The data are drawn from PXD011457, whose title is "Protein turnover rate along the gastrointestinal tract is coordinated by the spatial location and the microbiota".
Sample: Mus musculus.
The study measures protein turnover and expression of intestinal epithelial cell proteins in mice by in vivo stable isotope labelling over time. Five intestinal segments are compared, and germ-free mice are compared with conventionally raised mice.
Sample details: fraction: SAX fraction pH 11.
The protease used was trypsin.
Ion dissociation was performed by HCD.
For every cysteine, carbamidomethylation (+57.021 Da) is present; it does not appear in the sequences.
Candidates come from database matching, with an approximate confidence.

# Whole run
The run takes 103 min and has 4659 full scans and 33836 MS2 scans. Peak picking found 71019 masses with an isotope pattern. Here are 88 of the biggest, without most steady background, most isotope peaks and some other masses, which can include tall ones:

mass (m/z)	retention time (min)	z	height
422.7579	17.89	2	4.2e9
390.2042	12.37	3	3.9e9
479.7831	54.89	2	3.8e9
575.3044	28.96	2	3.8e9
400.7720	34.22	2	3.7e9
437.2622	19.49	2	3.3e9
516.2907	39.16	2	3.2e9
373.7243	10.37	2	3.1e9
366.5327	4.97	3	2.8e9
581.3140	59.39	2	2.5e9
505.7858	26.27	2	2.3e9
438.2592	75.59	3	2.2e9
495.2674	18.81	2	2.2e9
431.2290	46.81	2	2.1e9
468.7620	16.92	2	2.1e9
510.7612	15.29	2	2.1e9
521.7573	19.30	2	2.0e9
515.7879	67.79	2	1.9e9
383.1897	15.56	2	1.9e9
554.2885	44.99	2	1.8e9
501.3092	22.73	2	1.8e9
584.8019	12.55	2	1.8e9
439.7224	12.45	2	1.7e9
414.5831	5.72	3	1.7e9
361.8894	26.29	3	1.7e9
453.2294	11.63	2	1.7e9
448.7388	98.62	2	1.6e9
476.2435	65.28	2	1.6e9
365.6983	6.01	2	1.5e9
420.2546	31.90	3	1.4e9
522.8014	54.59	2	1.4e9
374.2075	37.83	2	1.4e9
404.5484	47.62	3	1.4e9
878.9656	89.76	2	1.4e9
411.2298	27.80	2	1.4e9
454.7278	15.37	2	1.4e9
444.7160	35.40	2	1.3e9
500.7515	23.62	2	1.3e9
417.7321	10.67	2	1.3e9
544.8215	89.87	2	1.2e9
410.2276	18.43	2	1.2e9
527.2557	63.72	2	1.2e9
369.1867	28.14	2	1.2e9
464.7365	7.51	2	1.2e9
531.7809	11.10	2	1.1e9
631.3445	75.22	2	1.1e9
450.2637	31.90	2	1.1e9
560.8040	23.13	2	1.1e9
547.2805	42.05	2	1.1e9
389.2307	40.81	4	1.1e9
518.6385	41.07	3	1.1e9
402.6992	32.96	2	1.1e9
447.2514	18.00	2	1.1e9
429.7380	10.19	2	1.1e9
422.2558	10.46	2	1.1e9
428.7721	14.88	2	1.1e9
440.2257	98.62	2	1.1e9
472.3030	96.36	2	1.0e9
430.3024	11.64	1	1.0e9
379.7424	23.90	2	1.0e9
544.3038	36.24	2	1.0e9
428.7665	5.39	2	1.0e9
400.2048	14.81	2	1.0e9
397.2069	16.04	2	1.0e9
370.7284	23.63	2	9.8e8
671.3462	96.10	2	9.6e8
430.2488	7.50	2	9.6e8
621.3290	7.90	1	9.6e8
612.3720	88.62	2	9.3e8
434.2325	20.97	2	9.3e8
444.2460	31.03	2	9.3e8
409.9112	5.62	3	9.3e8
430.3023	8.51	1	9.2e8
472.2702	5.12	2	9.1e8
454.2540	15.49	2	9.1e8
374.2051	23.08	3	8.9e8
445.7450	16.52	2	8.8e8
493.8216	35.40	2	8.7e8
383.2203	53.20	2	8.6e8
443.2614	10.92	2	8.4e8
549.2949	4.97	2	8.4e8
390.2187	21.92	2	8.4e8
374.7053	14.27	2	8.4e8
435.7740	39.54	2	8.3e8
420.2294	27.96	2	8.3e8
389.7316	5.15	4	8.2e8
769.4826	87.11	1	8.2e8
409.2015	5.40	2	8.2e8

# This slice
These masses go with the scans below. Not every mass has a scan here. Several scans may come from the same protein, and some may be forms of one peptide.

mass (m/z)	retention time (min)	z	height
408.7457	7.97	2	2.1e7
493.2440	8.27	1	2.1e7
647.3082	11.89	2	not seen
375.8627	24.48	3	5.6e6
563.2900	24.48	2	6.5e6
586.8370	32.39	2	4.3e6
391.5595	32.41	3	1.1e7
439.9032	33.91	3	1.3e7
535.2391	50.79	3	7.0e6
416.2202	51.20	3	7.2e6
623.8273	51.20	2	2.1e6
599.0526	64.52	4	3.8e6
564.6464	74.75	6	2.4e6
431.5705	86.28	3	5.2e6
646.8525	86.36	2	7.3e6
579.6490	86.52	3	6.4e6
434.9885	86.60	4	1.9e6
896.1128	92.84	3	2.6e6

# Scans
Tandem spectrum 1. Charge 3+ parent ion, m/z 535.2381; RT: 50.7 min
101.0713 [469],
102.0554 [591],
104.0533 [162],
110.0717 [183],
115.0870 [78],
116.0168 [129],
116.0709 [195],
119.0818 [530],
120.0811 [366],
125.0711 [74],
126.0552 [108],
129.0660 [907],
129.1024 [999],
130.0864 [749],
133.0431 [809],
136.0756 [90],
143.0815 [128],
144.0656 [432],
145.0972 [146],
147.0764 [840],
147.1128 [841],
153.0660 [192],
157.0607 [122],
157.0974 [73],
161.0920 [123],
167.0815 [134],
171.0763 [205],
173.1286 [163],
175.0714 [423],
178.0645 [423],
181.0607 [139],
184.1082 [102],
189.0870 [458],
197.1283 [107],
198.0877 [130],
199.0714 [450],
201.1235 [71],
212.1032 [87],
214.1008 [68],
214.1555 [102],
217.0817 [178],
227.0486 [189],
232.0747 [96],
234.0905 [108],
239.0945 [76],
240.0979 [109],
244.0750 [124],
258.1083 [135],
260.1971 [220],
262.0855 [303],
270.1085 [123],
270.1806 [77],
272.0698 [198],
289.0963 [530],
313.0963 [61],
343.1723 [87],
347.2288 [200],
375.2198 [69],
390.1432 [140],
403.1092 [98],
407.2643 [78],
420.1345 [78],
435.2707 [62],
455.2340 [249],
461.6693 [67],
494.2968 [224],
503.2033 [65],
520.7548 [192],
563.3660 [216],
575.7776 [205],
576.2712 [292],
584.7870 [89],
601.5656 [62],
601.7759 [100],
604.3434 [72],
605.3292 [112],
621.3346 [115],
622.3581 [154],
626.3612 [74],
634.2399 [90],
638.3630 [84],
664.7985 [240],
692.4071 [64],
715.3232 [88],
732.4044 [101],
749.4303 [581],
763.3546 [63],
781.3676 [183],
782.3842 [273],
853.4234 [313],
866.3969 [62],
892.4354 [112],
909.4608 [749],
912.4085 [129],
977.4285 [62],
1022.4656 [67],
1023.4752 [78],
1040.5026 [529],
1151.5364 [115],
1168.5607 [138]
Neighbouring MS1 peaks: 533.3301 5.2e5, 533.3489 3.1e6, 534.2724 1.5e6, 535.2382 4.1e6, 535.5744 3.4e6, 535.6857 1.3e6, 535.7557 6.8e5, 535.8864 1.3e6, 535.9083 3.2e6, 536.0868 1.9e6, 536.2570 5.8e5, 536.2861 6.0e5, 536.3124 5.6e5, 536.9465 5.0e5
Peptide matches:
1) SSTCQMCGERFLK [0.99]
Fragment ions: {"147.11": "y1", "260.20": "y2", "407.26": "y3", "563.37": "y4", "692.41": "y5", "749.43": "y6", "375.22": "y6^2+", "909.46": "y7", "455.23": "y7^2+", "1040.50": "y8", "520.75": "y8^2+", "1168.56": "y9", "584.79": "y9^2+", "664.80": "y10^2+", "715.32": "y11^2+", "175.07": "b2", "129.10": "y1-18", "130.09": "y1-17", "732.40": "y6-17", "892.44": "y7-17", "1023.48": "y8-17", "1151.54": "y9-17", "575.78": "y9-18^2+", "576.27": "y9-17^2+", "157.06": "b2-18", "258.11": "b3-18", "147.08": "a2", "343.17": "GER internal", "390.14": "TCQ internal", "420.13": "CQM internal", "503.20": "CGER internal", "101.07": "immonium Q", "102.06": "immonium E", "104.05": "immonium M", "120.08": "immonium F", "133.04": "immonium C(cam)"}

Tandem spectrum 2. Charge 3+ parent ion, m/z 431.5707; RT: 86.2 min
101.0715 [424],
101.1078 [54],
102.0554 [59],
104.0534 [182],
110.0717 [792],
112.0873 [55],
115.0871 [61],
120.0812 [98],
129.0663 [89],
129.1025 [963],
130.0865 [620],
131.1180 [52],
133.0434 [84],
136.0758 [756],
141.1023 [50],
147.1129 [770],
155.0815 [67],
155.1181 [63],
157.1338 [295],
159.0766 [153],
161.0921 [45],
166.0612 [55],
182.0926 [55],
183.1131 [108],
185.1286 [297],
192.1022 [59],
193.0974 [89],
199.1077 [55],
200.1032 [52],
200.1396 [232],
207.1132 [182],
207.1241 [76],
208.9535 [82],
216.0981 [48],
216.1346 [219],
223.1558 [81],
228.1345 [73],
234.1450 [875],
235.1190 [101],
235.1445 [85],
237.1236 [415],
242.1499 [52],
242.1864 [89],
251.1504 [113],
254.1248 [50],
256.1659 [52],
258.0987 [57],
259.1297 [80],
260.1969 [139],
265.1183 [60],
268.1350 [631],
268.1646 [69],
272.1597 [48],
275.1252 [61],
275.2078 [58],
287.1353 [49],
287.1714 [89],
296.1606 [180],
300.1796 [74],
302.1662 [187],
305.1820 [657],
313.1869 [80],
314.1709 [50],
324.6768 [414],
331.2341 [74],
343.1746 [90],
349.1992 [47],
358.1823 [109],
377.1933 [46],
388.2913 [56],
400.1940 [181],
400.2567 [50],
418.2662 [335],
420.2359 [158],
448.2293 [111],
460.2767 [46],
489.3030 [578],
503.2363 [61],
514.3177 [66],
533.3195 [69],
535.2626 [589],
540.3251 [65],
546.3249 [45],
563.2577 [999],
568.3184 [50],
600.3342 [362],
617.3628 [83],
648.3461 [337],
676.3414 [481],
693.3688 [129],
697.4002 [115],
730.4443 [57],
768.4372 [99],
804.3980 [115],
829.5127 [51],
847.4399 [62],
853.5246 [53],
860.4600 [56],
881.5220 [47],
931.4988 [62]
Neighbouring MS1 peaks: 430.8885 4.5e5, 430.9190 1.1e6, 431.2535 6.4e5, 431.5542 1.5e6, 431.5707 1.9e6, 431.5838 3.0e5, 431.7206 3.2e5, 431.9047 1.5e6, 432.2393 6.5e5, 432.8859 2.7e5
Peptide matches:
1) DARGYLQALASK [0.99]
Fragment ions: {"147.11": "y1", "234.15": "y2", "305.18": "y3", "418.27": "y4", "489.30": "y5", "617.36": "y6", "730.44": "y7", "343.17": "b3", "400.19": "b4", "563.26": "b5", "676.34": "b6", "804.40": "b7", "129.10": "y1-18", "130.09": "y1-17", "216.13": "y2-18", "287.17": "y3-18", "400.26": "y4-18", "600.33": "y6-17", "300.18": "y6-18^2+", "159.08": "a2", "535.26": "a5", "648.35": "a6", "157.13": "AL-28 internal", "185.13": "AL internal", "200.10": "QA internal", "242.15": "LQ internal", "256.17": "ALA internal", "272.16": "LAS internal", "313.19": "LQA internal", "377.19": "RGY internal", "448.23": "ARGY internal", "101.07": "immonium Q", "101.11": "immonium K", "112.09": "immonium R-17", "136.08": "immonium Y"}

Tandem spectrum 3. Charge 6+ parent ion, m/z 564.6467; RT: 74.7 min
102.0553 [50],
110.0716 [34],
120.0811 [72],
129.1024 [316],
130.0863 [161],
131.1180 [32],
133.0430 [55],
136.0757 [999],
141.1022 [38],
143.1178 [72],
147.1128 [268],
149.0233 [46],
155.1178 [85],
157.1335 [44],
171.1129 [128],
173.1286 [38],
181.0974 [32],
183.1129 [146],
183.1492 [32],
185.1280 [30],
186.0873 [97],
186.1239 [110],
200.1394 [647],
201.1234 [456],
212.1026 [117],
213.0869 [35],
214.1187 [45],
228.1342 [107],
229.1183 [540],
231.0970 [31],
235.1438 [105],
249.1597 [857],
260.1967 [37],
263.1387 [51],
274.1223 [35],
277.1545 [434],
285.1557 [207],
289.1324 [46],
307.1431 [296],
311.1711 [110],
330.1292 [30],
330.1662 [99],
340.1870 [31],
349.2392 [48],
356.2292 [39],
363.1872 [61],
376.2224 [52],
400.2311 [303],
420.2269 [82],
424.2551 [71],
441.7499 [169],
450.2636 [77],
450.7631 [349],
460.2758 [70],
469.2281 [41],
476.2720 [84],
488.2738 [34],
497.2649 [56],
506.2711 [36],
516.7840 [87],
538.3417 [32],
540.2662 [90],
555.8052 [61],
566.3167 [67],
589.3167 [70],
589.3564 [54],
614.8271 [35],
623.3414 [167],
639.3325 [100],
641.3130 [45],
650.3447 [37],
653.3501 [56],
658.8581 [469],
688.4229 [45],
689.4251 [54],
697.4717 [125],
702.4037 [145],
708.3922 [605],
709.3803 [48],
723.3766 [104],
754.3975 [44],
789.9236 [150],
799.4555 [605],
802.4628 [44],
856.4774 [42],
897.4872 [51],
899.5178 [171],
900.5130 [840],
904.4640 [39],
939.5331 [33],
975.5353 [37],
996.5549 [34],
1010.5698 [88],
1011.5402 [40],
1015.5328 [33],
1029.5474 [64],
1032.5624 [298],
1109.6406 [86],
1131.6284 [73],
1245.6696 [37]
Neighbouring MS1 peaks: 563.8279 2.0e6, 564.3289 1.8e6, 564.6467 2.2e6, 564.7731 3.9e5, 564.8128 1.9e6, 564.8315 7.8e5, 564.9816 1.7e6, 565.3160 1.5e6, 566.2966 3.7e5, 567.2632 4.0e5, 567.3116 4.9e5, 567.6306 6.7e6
Peptide matches: no peptide assigned

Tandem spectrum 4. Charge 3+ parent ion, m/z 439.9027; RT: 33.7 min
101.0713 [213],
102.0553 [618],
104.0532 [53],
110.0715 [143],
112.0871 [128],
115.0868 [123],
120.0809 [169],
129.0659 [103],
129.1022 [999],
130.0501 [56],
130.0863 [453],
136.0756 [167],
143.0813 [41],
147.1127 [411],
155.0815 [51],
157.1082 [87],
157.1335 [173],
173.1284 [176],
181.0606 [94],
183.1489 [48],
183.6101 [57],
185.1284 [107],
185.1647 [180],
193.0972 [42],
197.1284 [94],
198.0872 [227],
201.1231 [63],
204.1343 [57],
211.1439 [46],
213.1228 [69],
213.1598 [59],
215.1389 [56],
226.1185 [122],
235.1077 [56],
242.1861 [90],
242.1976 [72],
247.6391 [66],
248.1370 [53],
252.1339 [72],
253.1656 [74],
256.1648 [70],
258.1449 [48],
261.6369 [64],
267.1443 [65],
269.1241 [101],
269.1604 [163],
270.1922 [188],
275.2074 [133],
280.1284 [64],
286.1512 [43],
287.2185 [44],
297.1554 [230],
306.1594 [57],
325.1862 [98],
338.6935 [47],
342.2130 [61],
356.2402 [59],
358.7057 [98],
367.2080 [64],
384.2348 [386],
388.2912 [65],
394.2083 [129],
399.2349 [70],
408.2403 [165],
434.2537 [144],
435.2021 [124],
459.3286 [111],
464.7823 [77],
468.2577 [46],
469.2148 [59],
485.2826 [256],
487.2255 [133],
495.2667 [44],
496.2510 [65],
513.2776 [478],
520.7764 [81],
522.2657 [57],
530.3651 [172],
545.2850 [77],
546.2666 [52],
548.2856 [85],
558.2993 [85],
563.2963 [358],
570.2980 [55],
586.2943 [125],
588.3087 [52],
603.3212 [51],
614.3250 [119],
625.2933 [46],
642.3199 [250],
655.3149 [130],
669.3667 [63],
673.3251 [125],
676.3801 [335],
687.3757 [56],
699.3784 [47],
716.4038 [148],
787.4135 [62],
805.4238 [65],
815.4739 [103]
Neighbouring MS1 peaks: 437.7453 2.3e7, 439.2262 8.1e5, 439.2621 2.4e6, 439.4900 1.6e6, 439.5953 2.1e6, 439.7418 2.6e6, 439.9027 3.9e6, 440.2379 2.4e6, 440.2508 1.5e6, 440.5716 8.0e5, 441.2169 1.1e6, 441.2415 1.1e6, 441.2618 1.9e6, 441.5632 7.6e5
Peptide matches:
1) RLNEELERMK [0.99]
Fragment ions: {"147.11": "y1", "434.25": "y3", "563.30": "y4", "676.38": "y5", "338.69": "y5^2+", "805.42": "y6", "270.19": "b2", "384.23": "b3", "513.28": "b4", "642.32": "b5", "520.78": "b8^2+", "586.29": "b9^2+", "129.10": "y1-18", "130.09": "y1-17", "545.29": "y4-18", "546.27": "y4-17", "787.41": "y6-18", "394.21": "y6-18^2+", "253.17": "b2-17", "367.21": "b3-17", "495.27": "b4-18", "496.25": "b4-17", "248.14": "b4-18^2+", "625.29": "b5-17", "242.20": "a2", "356.24": "a3", "485.28": "a4", "614.33": "a5", "399.23": "LER internal", "102.06": "immonium E", "104.05": "immonium M", "112.09": "immonium R-17"}

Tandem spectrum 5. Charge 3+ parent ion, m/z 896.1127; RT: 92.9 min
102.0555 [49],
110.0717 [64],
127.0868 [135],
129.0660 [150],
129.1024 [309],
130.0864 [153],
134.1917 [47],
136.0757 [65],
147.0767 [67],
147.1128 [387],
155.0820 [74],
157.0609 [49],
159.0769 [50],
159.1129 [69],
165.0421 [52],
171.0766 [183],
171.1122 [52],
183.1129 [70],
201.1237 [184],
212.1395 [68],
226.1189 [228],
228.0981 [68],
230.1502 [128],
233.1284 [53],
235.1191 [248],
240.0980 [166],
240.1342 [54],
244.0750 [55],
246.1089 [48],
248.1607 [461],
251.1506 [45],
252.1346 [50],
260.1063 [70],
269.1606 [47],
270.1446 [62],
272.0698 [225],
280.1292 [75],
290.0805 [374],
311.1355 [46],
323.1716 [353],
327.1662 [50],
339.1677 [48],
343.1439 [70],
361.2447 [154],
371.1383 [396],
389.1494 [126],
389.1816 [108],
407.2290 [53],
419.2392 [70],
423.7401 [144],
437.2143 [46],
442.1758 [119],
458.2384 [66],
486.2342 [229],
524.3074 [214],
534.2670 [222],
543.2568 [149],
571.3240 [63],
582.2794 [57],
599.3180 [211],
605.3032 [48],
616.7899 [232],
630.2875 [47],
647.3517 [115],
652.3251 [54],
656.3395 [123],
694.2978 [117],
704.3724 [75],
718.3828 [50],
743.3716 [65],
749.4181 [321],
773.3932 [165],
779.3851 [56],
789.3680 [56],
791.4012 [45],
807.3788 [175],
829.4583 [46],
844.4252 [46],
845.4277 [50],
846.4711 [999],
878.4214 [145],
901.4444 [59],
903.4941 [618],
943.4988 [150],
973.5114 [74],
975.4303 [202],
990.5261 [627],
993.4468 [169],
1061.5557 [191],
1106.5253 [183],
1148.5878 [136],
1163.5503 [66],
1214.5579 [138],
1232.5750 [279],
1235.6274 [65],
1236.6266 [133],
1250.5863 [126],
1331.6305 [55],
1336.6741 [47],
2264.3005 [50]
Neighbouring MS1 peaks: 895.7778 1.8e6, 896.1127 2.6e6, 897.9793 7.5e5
Peptide matches: unidentified

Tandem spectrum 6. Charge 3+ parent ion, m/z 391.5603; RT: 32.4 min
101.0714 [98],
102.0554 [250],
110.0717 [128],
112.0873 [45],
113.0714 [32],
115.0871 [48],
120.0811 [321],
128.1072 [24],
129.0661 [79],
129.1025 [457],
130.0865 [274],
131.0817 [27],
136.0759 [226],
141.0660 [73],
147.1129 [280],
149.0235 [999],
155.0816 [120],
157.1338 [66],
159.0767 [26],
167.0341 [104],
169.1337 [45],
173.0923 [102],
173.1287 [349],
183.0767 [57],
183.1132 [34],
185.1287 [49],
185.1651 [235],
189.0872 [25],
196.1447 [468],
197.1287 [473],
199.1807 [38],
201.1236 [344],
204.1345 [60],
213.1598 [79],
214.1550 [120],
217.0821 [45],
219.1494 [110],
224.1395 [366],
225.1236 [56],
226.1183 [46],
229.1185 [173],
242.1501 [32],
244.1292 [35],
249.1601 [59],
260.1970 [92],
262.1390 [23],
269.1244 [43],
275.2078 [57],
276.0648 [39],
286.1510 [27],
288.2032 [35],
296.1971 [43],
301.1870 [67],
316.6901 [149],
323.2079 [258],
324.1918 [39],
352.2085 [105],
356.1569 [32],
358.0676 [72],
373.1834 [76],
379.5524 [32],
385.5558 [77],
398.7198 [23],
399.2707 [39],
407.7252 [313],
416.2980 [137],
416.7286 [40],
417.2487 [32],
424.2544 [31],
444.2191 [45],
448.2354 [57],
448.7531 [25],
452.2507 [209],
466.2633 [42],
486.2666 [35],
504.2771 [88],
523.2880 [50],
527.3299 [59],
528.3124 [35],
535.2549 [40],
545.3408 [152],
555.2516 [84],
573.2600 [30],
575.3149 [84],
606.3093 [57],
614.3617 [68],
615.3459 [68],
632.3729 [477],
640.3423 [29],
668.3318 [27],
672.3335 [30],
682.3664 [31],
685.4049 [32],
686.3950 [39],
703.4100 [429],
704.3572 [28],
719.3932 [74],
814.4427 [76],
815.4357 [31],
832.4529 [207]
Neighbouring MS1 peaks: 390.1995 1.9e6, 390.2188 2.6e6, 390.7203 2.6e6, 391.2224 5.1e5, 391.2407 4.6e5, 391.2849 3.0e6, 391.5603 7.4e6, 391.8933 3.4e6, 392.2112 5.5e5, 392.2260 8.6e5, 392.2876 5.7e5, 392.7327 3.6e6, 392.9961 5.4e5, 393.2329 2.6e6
Peptide matches:
1) QLVEASERLK [0.99]
Fragment ions: {"147.11": "y1", "260.20": "y2", "416.30": "y3", "545.34": "y4", "632.37": "y5", "316.69": "y5^2+", "703.41": "y6", "352.21": "y6^2+", "832.45": "y7", "416.73": "y7^2+", "466.26": "y8^2+", "242.15": "b2", "129.10": "y1-18", "130.09": "y1-17", "399.27": "y3-17", "527.33": "y4-18", "528.31": "y4-17", "614.36": "y5-18", "615.35": "y5-17", "685.40": "y6-18", "814.44": "y7-18", "407.73": "y7-18^2+", "224.14": "b2-18", "225.12": "b2-17", "323.21": "b3-18", "324.19": "b3-17", "452.25": "b4-18", "523.29": "b5-18", "448.24": "b8-18^2+", "101.07": "a1", "214.16": "a2", "385.56": "p-18^3+", "373.18": "SER internal", "444.22": "ASER internal", "486.27": "SERL internal", "102.06": "immonium E", "112.09": "immonium R-17"}

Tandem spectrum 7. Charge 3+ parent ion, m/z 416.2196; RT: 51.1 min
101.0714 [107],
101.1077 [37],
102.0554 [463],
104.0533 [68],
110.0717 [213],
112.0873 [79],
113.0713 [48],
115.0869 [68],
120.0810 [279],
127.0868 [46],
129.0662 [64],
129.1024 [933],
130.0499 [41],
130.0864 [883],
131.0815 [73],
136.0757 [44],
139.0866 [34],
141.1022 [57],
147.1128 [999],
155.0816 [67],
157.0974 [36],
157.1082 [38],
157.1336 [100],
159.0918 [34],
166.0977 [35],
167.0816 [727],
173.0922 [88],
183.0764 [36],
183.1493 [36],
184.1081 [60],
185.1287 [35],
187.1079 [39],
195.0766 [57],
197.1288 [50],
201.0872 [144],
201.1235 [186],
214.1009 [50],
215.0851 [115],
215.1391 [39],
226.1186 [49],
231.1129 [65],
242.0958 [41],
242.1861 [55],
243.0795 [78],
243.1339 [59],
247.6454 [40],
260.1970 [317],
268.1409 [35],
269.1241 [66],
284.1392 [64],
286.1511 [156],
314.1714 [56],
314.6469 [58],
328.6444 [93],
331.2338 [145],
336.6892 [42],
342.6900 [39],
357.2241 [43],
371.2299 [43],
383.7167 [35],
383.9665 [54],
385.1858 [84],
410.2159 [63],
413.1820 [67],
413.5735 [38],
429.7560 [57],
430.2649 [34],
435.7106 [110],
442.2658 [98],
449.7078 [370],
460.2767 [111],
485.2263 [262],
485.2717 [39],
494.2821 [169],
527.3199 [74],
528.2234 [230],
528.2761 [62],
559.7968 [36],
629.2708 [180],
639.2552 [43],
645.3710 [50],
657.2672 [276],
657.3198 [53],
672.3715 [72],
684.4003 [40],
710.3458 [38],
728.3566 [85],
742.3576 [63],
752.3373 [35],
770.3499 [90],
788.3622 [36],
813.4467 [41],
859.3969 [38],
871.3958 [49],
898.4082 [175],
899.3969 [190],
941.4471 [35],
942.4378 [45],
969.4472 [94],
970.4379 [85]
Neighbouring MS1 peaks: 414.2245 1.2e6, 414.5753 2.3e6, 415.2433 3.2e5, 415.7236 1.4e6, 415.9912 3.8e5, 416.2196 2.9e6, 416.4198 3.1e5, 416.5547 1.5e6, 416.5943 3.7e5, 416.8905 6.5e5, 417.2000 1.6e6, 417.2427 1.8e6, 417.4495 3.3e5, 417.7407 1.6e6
Peptide matches:
1) QMERELEALK [0.99]
Fragment ions: {"147.11": "y1", "260.20": "y2", "331.23": "y3", "460.28": "y4", "429.76": "y7^2+", "494.28": "y8^2+", "559.80": "y9^2+", "129.10": "y1-18", "130.09": "y1-17", "242.19": "y2-18", "442.27": "y4-18", "485.27": "y8-18^2+", "242.10": "b2-18", "243.08": "b2-17", "528.22": "b4-17", "657.27": "b5-17", "328.64": "b5-18^2+", "770.35": "b6-17", "385.19": "b6-18^2+", "898.41": "b7-18", "899.40": "b7-17", "449.71": "b7-18^2+", "969.45": "b8-18", "970.44": "b8-17", "485.23": "b8-18^2+", "101.07": "a1", "410.22": "p-18^3+", "157.13": "AL-28 internal", "173.09": "EA-28 internal", "183.08": "EA-18 internal", "185.13": "AL internal", "201.09": "EA internal", "215.14": "EL-28 internal", "243.13": "EL internal", "268.14": "ER-18 internal", "286.15": "ER internal", "314.17": "LEA internal", "528.28": "EREL internal", "101.11": "immonium K", "102.06": "immonium E", "104.05": "immonium M", "112.09": "immonium R-17"}

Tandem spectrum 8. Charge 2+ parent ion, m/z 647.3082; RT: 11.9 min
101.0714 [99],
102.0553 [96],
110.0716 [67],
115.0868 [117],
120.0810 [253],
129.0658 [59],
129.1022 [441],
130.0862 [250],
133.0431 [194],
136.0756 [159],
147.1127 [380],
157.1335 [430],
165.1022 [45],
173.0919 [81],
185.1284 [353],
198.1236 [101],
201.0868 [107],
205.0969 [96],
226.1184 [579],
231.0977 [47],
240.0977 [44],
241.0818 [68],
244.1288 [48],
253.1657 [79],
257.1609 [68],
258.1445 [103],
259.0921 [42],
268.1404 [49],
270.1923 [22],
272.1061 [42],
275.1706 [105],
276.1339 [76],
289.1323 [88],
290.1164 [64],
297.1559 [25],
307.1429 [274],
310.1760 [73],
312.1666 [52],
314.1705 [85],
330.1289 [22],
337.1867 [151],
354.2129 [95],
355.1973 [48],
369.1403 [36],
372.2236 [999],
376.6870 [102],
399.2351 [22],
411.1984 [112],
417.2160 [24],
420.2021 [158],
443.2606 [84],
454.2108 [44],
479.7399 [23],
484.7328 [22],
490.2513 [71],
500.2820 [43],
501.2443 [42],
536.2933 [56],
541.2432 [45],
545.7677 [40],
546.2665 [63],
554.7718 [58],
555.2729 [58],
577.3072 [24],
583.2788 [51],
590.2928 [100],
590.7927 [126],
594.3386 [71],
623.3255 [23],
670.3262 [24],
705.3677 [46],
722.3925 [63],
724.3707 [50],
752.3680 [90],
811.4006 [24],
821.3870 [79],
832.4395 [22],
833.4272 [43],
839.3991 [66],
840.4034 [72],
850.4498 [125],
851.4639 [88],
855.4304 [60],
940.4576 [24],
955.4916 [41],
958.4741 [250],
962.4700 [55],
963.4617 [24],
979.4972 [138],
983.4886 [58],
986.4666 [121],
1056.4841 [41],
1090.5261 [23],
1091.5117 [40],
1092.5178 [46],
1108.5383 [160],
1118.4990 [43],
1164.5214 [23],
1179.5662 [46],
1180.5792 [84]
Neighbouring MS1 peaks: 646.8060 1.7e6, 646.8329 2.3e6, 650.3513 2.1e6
Peptide matches:
1) LREHSESFCK selected as M+1 [0.99]
Fragment ions: {"147.11": "y1", "307.14": "y2", "454.21": "y3", "541.24": "y4", "270.19": "b2", "399.24": "b3", "536.29": "b4", "623.33": "b5", "312.17": "b5^2+", "752.37": "b6", "376.69": "b6^2+", "839.40": "b7", "420.20": "b7^2+", "986.47": "b8", "129.10": "y1-18", "130.09": "y1-17", "289.13": "y2-18", "290.12": "y2-17", "253.17": "b2-17", "821.39": "b7-18", "411.20": "b7-18^2+", "484.73": "b8-18^2+", "724.37": "a6", "811.40": "a7", "958.47": "a8", "102.06": "immonium E", "110.07": "immonium H", "120.08": "immonium F", "133.04": "immonium C(cam)", "840.40": "b7 iso1"}

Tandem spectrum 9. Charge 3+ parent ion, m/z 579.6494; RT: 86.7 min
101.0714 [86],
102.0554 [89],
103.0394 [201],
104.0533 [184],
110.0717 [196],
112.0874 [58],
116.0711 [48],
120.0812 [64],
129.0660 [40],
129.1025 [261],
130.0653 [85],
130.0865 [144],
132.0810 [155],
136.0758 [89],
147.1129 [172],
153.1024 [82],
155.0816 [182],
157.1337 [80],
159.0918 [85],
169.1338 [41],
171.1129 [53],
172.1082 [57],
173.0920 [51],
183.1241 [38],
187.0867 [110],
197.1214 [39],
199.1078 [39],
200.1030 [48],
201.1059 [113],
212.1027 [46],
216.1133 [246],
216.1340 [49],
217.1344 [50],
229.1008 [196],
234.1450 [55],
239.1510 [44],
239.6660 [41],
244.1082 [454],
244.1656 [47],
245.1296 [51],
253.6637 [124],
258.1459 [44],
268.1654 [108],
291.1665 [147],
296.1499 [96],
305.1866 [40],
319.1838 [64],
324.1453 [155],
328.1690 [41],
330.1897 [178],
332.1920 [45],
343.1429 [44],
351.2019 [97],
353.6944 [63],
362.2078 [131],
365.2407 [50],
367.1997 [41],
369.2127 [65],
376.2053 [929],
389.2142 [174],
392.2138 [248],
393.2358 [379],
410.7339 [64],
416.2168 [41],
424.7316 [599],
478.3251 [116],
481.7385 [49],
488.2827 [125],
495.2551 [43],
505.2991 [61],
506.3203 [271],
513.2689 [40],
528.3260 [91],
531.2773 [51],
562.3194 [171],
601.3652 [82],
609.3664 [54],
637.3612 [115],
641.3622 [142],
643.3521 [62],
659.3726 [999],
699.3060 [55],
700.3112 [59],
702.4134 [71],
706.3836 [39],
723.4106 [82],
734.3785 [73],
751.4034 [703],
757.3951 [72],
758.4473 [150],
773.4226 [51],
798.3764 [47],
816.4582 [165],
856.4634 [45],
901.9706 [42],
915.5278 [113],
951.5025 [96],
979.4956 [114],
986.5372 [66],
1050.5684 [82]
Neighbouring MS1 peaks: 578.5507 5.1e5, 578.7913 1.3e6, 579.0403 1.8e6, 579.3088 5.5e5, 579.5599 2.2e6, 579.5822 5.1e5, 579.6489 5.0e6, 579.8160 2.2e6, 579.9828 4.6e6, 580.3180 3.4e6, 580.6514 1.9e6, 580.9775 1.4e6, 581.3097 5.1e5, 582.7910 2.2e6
Peptide matches:
1) RVHLMNPMVPGLTGSK [0.99]
Fragment ions: {"147.11": "y1", "234.15": "y2", "291.17": "y3", "392.21": "y4", "505.30": "y5", "562.32": "y6", "659.37": "y7", "330.19": "y7^2+", "758.45": "y8", "986.54": "y10", "393.24": "b3", "197.12": "b3^2+", "506.32": "b4", "253.66": "b4^2+", "637.36": "b5", "319.18": "b5^2+", "751.40": "b6", "376.21": "b6^2+", "424.73": "b7^2+", "979.50": "b8", "129.10": "y1-18", "130.09": "y1-17", "216.13": "y2-18", "641.36": "y7-18", "239.15": "b2-17", "120.08": "b2-17^2+", "734.38": "b6-17", "367.20": "b6-18^2+", "416.22": "b7-17^2+", "481.74": "b8-17^2+", "531.28": "b9-17^2+", "365.24": "a3", "478.33": "a4", "609.37": "a5", "723.41": "a6", "951.50": "a8", "155.08": "PG internal", "171.11": "GL internal", "201.11": "PM-28 internal", "212.10": "NP internal", "229.10": "PM internal", "245.13": "LM internal", "268.17": "PGL internal", "328.17": "PMV internal", "343.14": "MNP internal", "369.21": "PGLT internal", "513.27": "PGLTGS internal", "104.05": "immonium M", "110.07": "immonium H", "112.09": "immonium R-17"}

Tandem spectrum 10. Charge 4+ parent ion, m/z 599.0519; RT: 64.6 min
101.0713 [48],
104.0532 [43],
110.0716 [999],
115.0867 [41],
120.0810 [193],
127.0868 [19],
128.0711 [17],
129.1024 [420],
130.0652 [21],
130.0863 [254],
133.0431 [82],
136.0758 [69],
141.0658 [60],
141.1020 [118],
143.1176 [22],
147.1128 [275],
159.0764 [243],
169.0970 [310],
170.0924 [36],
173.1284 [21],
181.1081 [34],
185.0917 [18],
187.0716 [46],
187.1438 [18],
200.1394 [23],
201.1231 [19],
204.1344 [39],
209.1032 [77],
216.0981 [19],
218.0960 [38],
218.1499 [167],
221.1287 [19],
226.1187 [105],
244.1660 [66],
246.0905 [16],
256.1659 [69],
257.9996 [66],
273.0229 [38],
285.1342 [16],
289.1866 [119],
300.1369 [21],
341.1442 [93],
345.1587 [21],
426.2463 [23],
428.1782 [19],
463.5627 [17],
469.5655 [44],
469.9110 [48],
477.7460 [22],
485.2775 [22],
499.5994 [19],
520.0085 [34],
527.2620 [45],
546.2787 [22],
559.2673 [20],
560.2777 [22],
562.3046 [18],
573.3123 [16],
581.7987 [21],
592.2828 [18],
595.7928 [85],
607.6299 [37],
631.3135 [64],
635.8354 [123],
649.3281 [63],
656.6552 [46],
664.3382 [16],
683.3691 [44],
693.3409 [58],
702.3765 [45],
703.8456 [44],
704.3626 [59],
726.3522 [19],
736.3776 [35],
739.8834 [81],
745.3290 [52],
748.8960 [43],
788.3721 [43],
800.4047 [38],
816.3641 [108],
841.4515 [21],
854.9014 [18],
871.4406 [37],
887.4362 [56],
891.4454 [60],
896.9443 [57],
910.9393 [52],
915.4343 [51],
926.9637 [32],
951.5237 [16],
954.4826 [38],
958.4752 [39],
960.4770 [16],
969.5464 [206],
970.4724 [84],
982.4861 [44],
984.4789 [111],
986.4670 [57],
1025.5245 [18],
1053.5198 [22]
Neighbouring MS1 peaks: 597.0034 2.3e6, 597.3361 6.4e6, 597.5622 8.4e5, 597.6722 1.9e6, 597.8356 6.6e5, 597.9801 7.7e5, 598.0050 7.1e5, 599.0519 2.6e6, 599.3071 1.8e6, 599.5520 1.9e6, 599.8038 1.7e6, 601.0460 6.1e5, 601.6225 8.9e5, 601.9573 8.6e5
Peptide matches:
1) DACLREAVAHENNRALFHAAK [0.99]
Fragment ions: {"147.11": "y1", "218.15": "y2", "289.19": "y3", "426.25": "y4", "573.31": "y5", "635.84": "y11^2+", "704.36": "y12^2+", "469.91": "y12^3+", "739.88": "y13^2+", "736.38": "y19^3+", "187.07": "b2", "745.33": "b6", "816.36": "b7", "915.43": "b8", "986.47": "b9", "910.94": "b16^2+", "607.63": "b16^3+", "984.48": "b17^2+", "656.66": "b17^3+", "129.10": "y1-18", "130.09": "y1-17", "200.14": "y2-18", "201.12": "y2-17", "300.14": "b5-17^2+", "159.08": "a2", "788.37": "a7", "887.44": "a8", "958.48": "a9", "181.11": "AH-28 internal", "209.10": "AH internal", "285.13": "FH internal", "345.16": "ACL internal", "559.27": "CLRE internal", "110.07": "immonium H", "120.08": "immonium F", "133.04": "immonium C(cam)"}

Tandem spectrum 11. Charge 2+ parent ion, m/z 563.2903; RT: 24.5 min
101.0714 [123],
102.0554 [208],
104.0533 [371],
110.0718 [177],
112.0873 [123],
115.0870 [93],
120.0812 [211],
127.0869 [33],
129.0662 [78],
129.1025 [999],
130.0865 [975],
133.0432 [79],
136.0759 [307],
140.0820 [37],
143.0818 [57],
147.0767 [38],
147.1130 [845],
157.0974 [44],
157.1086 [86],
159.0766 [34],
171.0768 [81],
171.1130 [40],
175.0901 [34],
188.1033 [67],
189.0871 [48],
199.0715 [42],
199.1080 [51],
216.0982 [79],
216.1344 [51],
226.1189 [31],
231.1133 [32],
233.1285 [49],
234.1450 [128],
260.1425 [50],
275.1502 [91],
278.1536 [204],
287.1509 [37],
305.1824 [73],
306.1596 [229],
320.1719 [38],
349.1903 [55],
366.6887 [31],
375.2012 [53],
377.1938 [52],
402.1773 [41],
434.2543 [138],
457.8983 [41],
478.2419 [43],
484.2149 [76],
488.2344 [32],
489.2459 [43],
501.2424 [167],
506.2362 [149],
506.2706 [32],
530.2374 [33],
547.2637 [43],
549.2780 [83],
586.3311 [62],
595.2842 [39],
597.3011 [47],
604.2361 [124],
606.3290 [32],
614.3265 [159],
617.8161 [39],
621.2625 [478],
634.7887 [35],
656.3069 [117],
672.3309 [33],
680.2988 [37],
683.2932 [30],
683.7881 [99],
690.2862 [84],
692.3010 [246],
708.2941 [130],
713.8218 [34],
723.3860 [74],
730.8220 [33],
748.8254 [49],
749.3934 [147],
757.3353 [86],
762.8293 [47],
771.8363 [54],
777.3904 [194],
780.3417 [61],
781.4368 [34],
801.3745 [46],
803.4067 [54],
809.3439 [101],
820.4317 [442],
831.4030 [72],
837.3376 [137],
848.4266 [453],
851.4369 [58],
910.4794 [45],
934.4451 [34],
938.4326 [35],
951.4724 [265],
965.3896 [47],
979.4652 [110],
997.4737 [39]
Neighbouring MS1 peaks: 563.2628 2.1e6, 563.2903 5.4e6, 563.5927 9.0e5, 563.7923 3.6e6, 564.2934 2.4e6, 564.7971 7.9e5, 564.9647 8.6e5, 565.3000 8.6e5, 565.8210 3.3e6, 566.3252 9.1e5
Peptide matches:
1) NTERIYAMK [0.99]
Fragment ions: {"147.11": "y1", "278.15": "y2", "349.19": "y3", "781.44": "y6", "910.48": "y7", "506.27": "y8^2+", "216.10": "b2", "501.24": "b4", "614.33": "b5", "777.39": "b6", "848.43": "b7", "979.47": "b8", "129.10": "y1-18", "130.09": "y1-17", "260.14": "y2-18", "199.07": "b2-17", "484.21": "b4-17", "597.30": "b5-17", "831.40": "b7-17", "188.10": "a2", "586.33": "a5", "749.39": "a6", "820.43": "a7", "951.47": "a8", "102.06": "immonium E", "104.05": "immonium M", "112.09": "immonium R-17", "136.08": "immonium Y"}
Another precursor seems to contribute: RYGEDSEQFRDASK (3+, m/z 563.26): y2 234.15, y3 305.18, b2 320.17, b3 377.19, b4 506.24, b5 621.26, b6 708.29, b7 837.34, y7 851.44

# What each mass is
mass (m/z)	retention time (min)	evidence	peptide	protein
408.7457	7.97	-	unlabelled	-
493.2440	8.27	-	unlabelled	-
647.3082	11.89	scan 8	LREHSESFCK selected as M+1	Cdc42bpb
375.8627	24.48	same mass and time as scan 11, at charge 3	NTERIYAMK	Cdc42bpb
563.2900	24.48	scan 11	NTERIYAMK	Cdc42bpb
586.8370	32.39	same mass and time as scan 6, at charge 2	QLVEASERLK	Cdc42bpb
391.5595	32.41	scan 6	QLVEASERLK	Cdc42bpb
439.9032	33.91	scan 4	RLNEELERMK	Cdc42bpb
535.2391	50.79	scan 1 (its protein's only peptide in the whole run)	SSTCQMCGERFLK	Tspan31 (rests on one peptide)
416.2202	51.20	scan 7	QMERELEALK	Cdc42bpb
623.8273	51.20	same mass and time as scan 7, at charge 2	QMERELEALK	Cdc42bpb
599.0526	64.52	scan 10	DACLREAVAHENNRALFHAAK	Napg
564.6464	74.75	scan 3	unlabelled	-
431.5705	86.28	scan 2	DARGYLQALASK	Cdc42bpb (or a close relative)
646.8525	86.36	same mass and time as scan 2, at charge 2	DARGYLQALASK	Cdc42bpb (or a close relative)
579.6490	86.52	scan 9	RVHLMNPMVPGLTGSK	Yars1
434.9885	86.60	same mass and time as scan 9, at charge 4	RVHLMNPMVPGLTGSK	Yars1
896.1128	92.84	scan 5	unlabelled	-

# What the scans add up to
- Scans 2, 4, 6, 7, 8 and 11: 6 peptides of Serine/threonine-protein kinase MRCK beta (Cdc42bpb, Q7TT50). These scans cover residues 97-105, 489-498, 548-557, 646-665 and 830-841 of its 1713 residues. 1 of the peptides could also come from a close relative.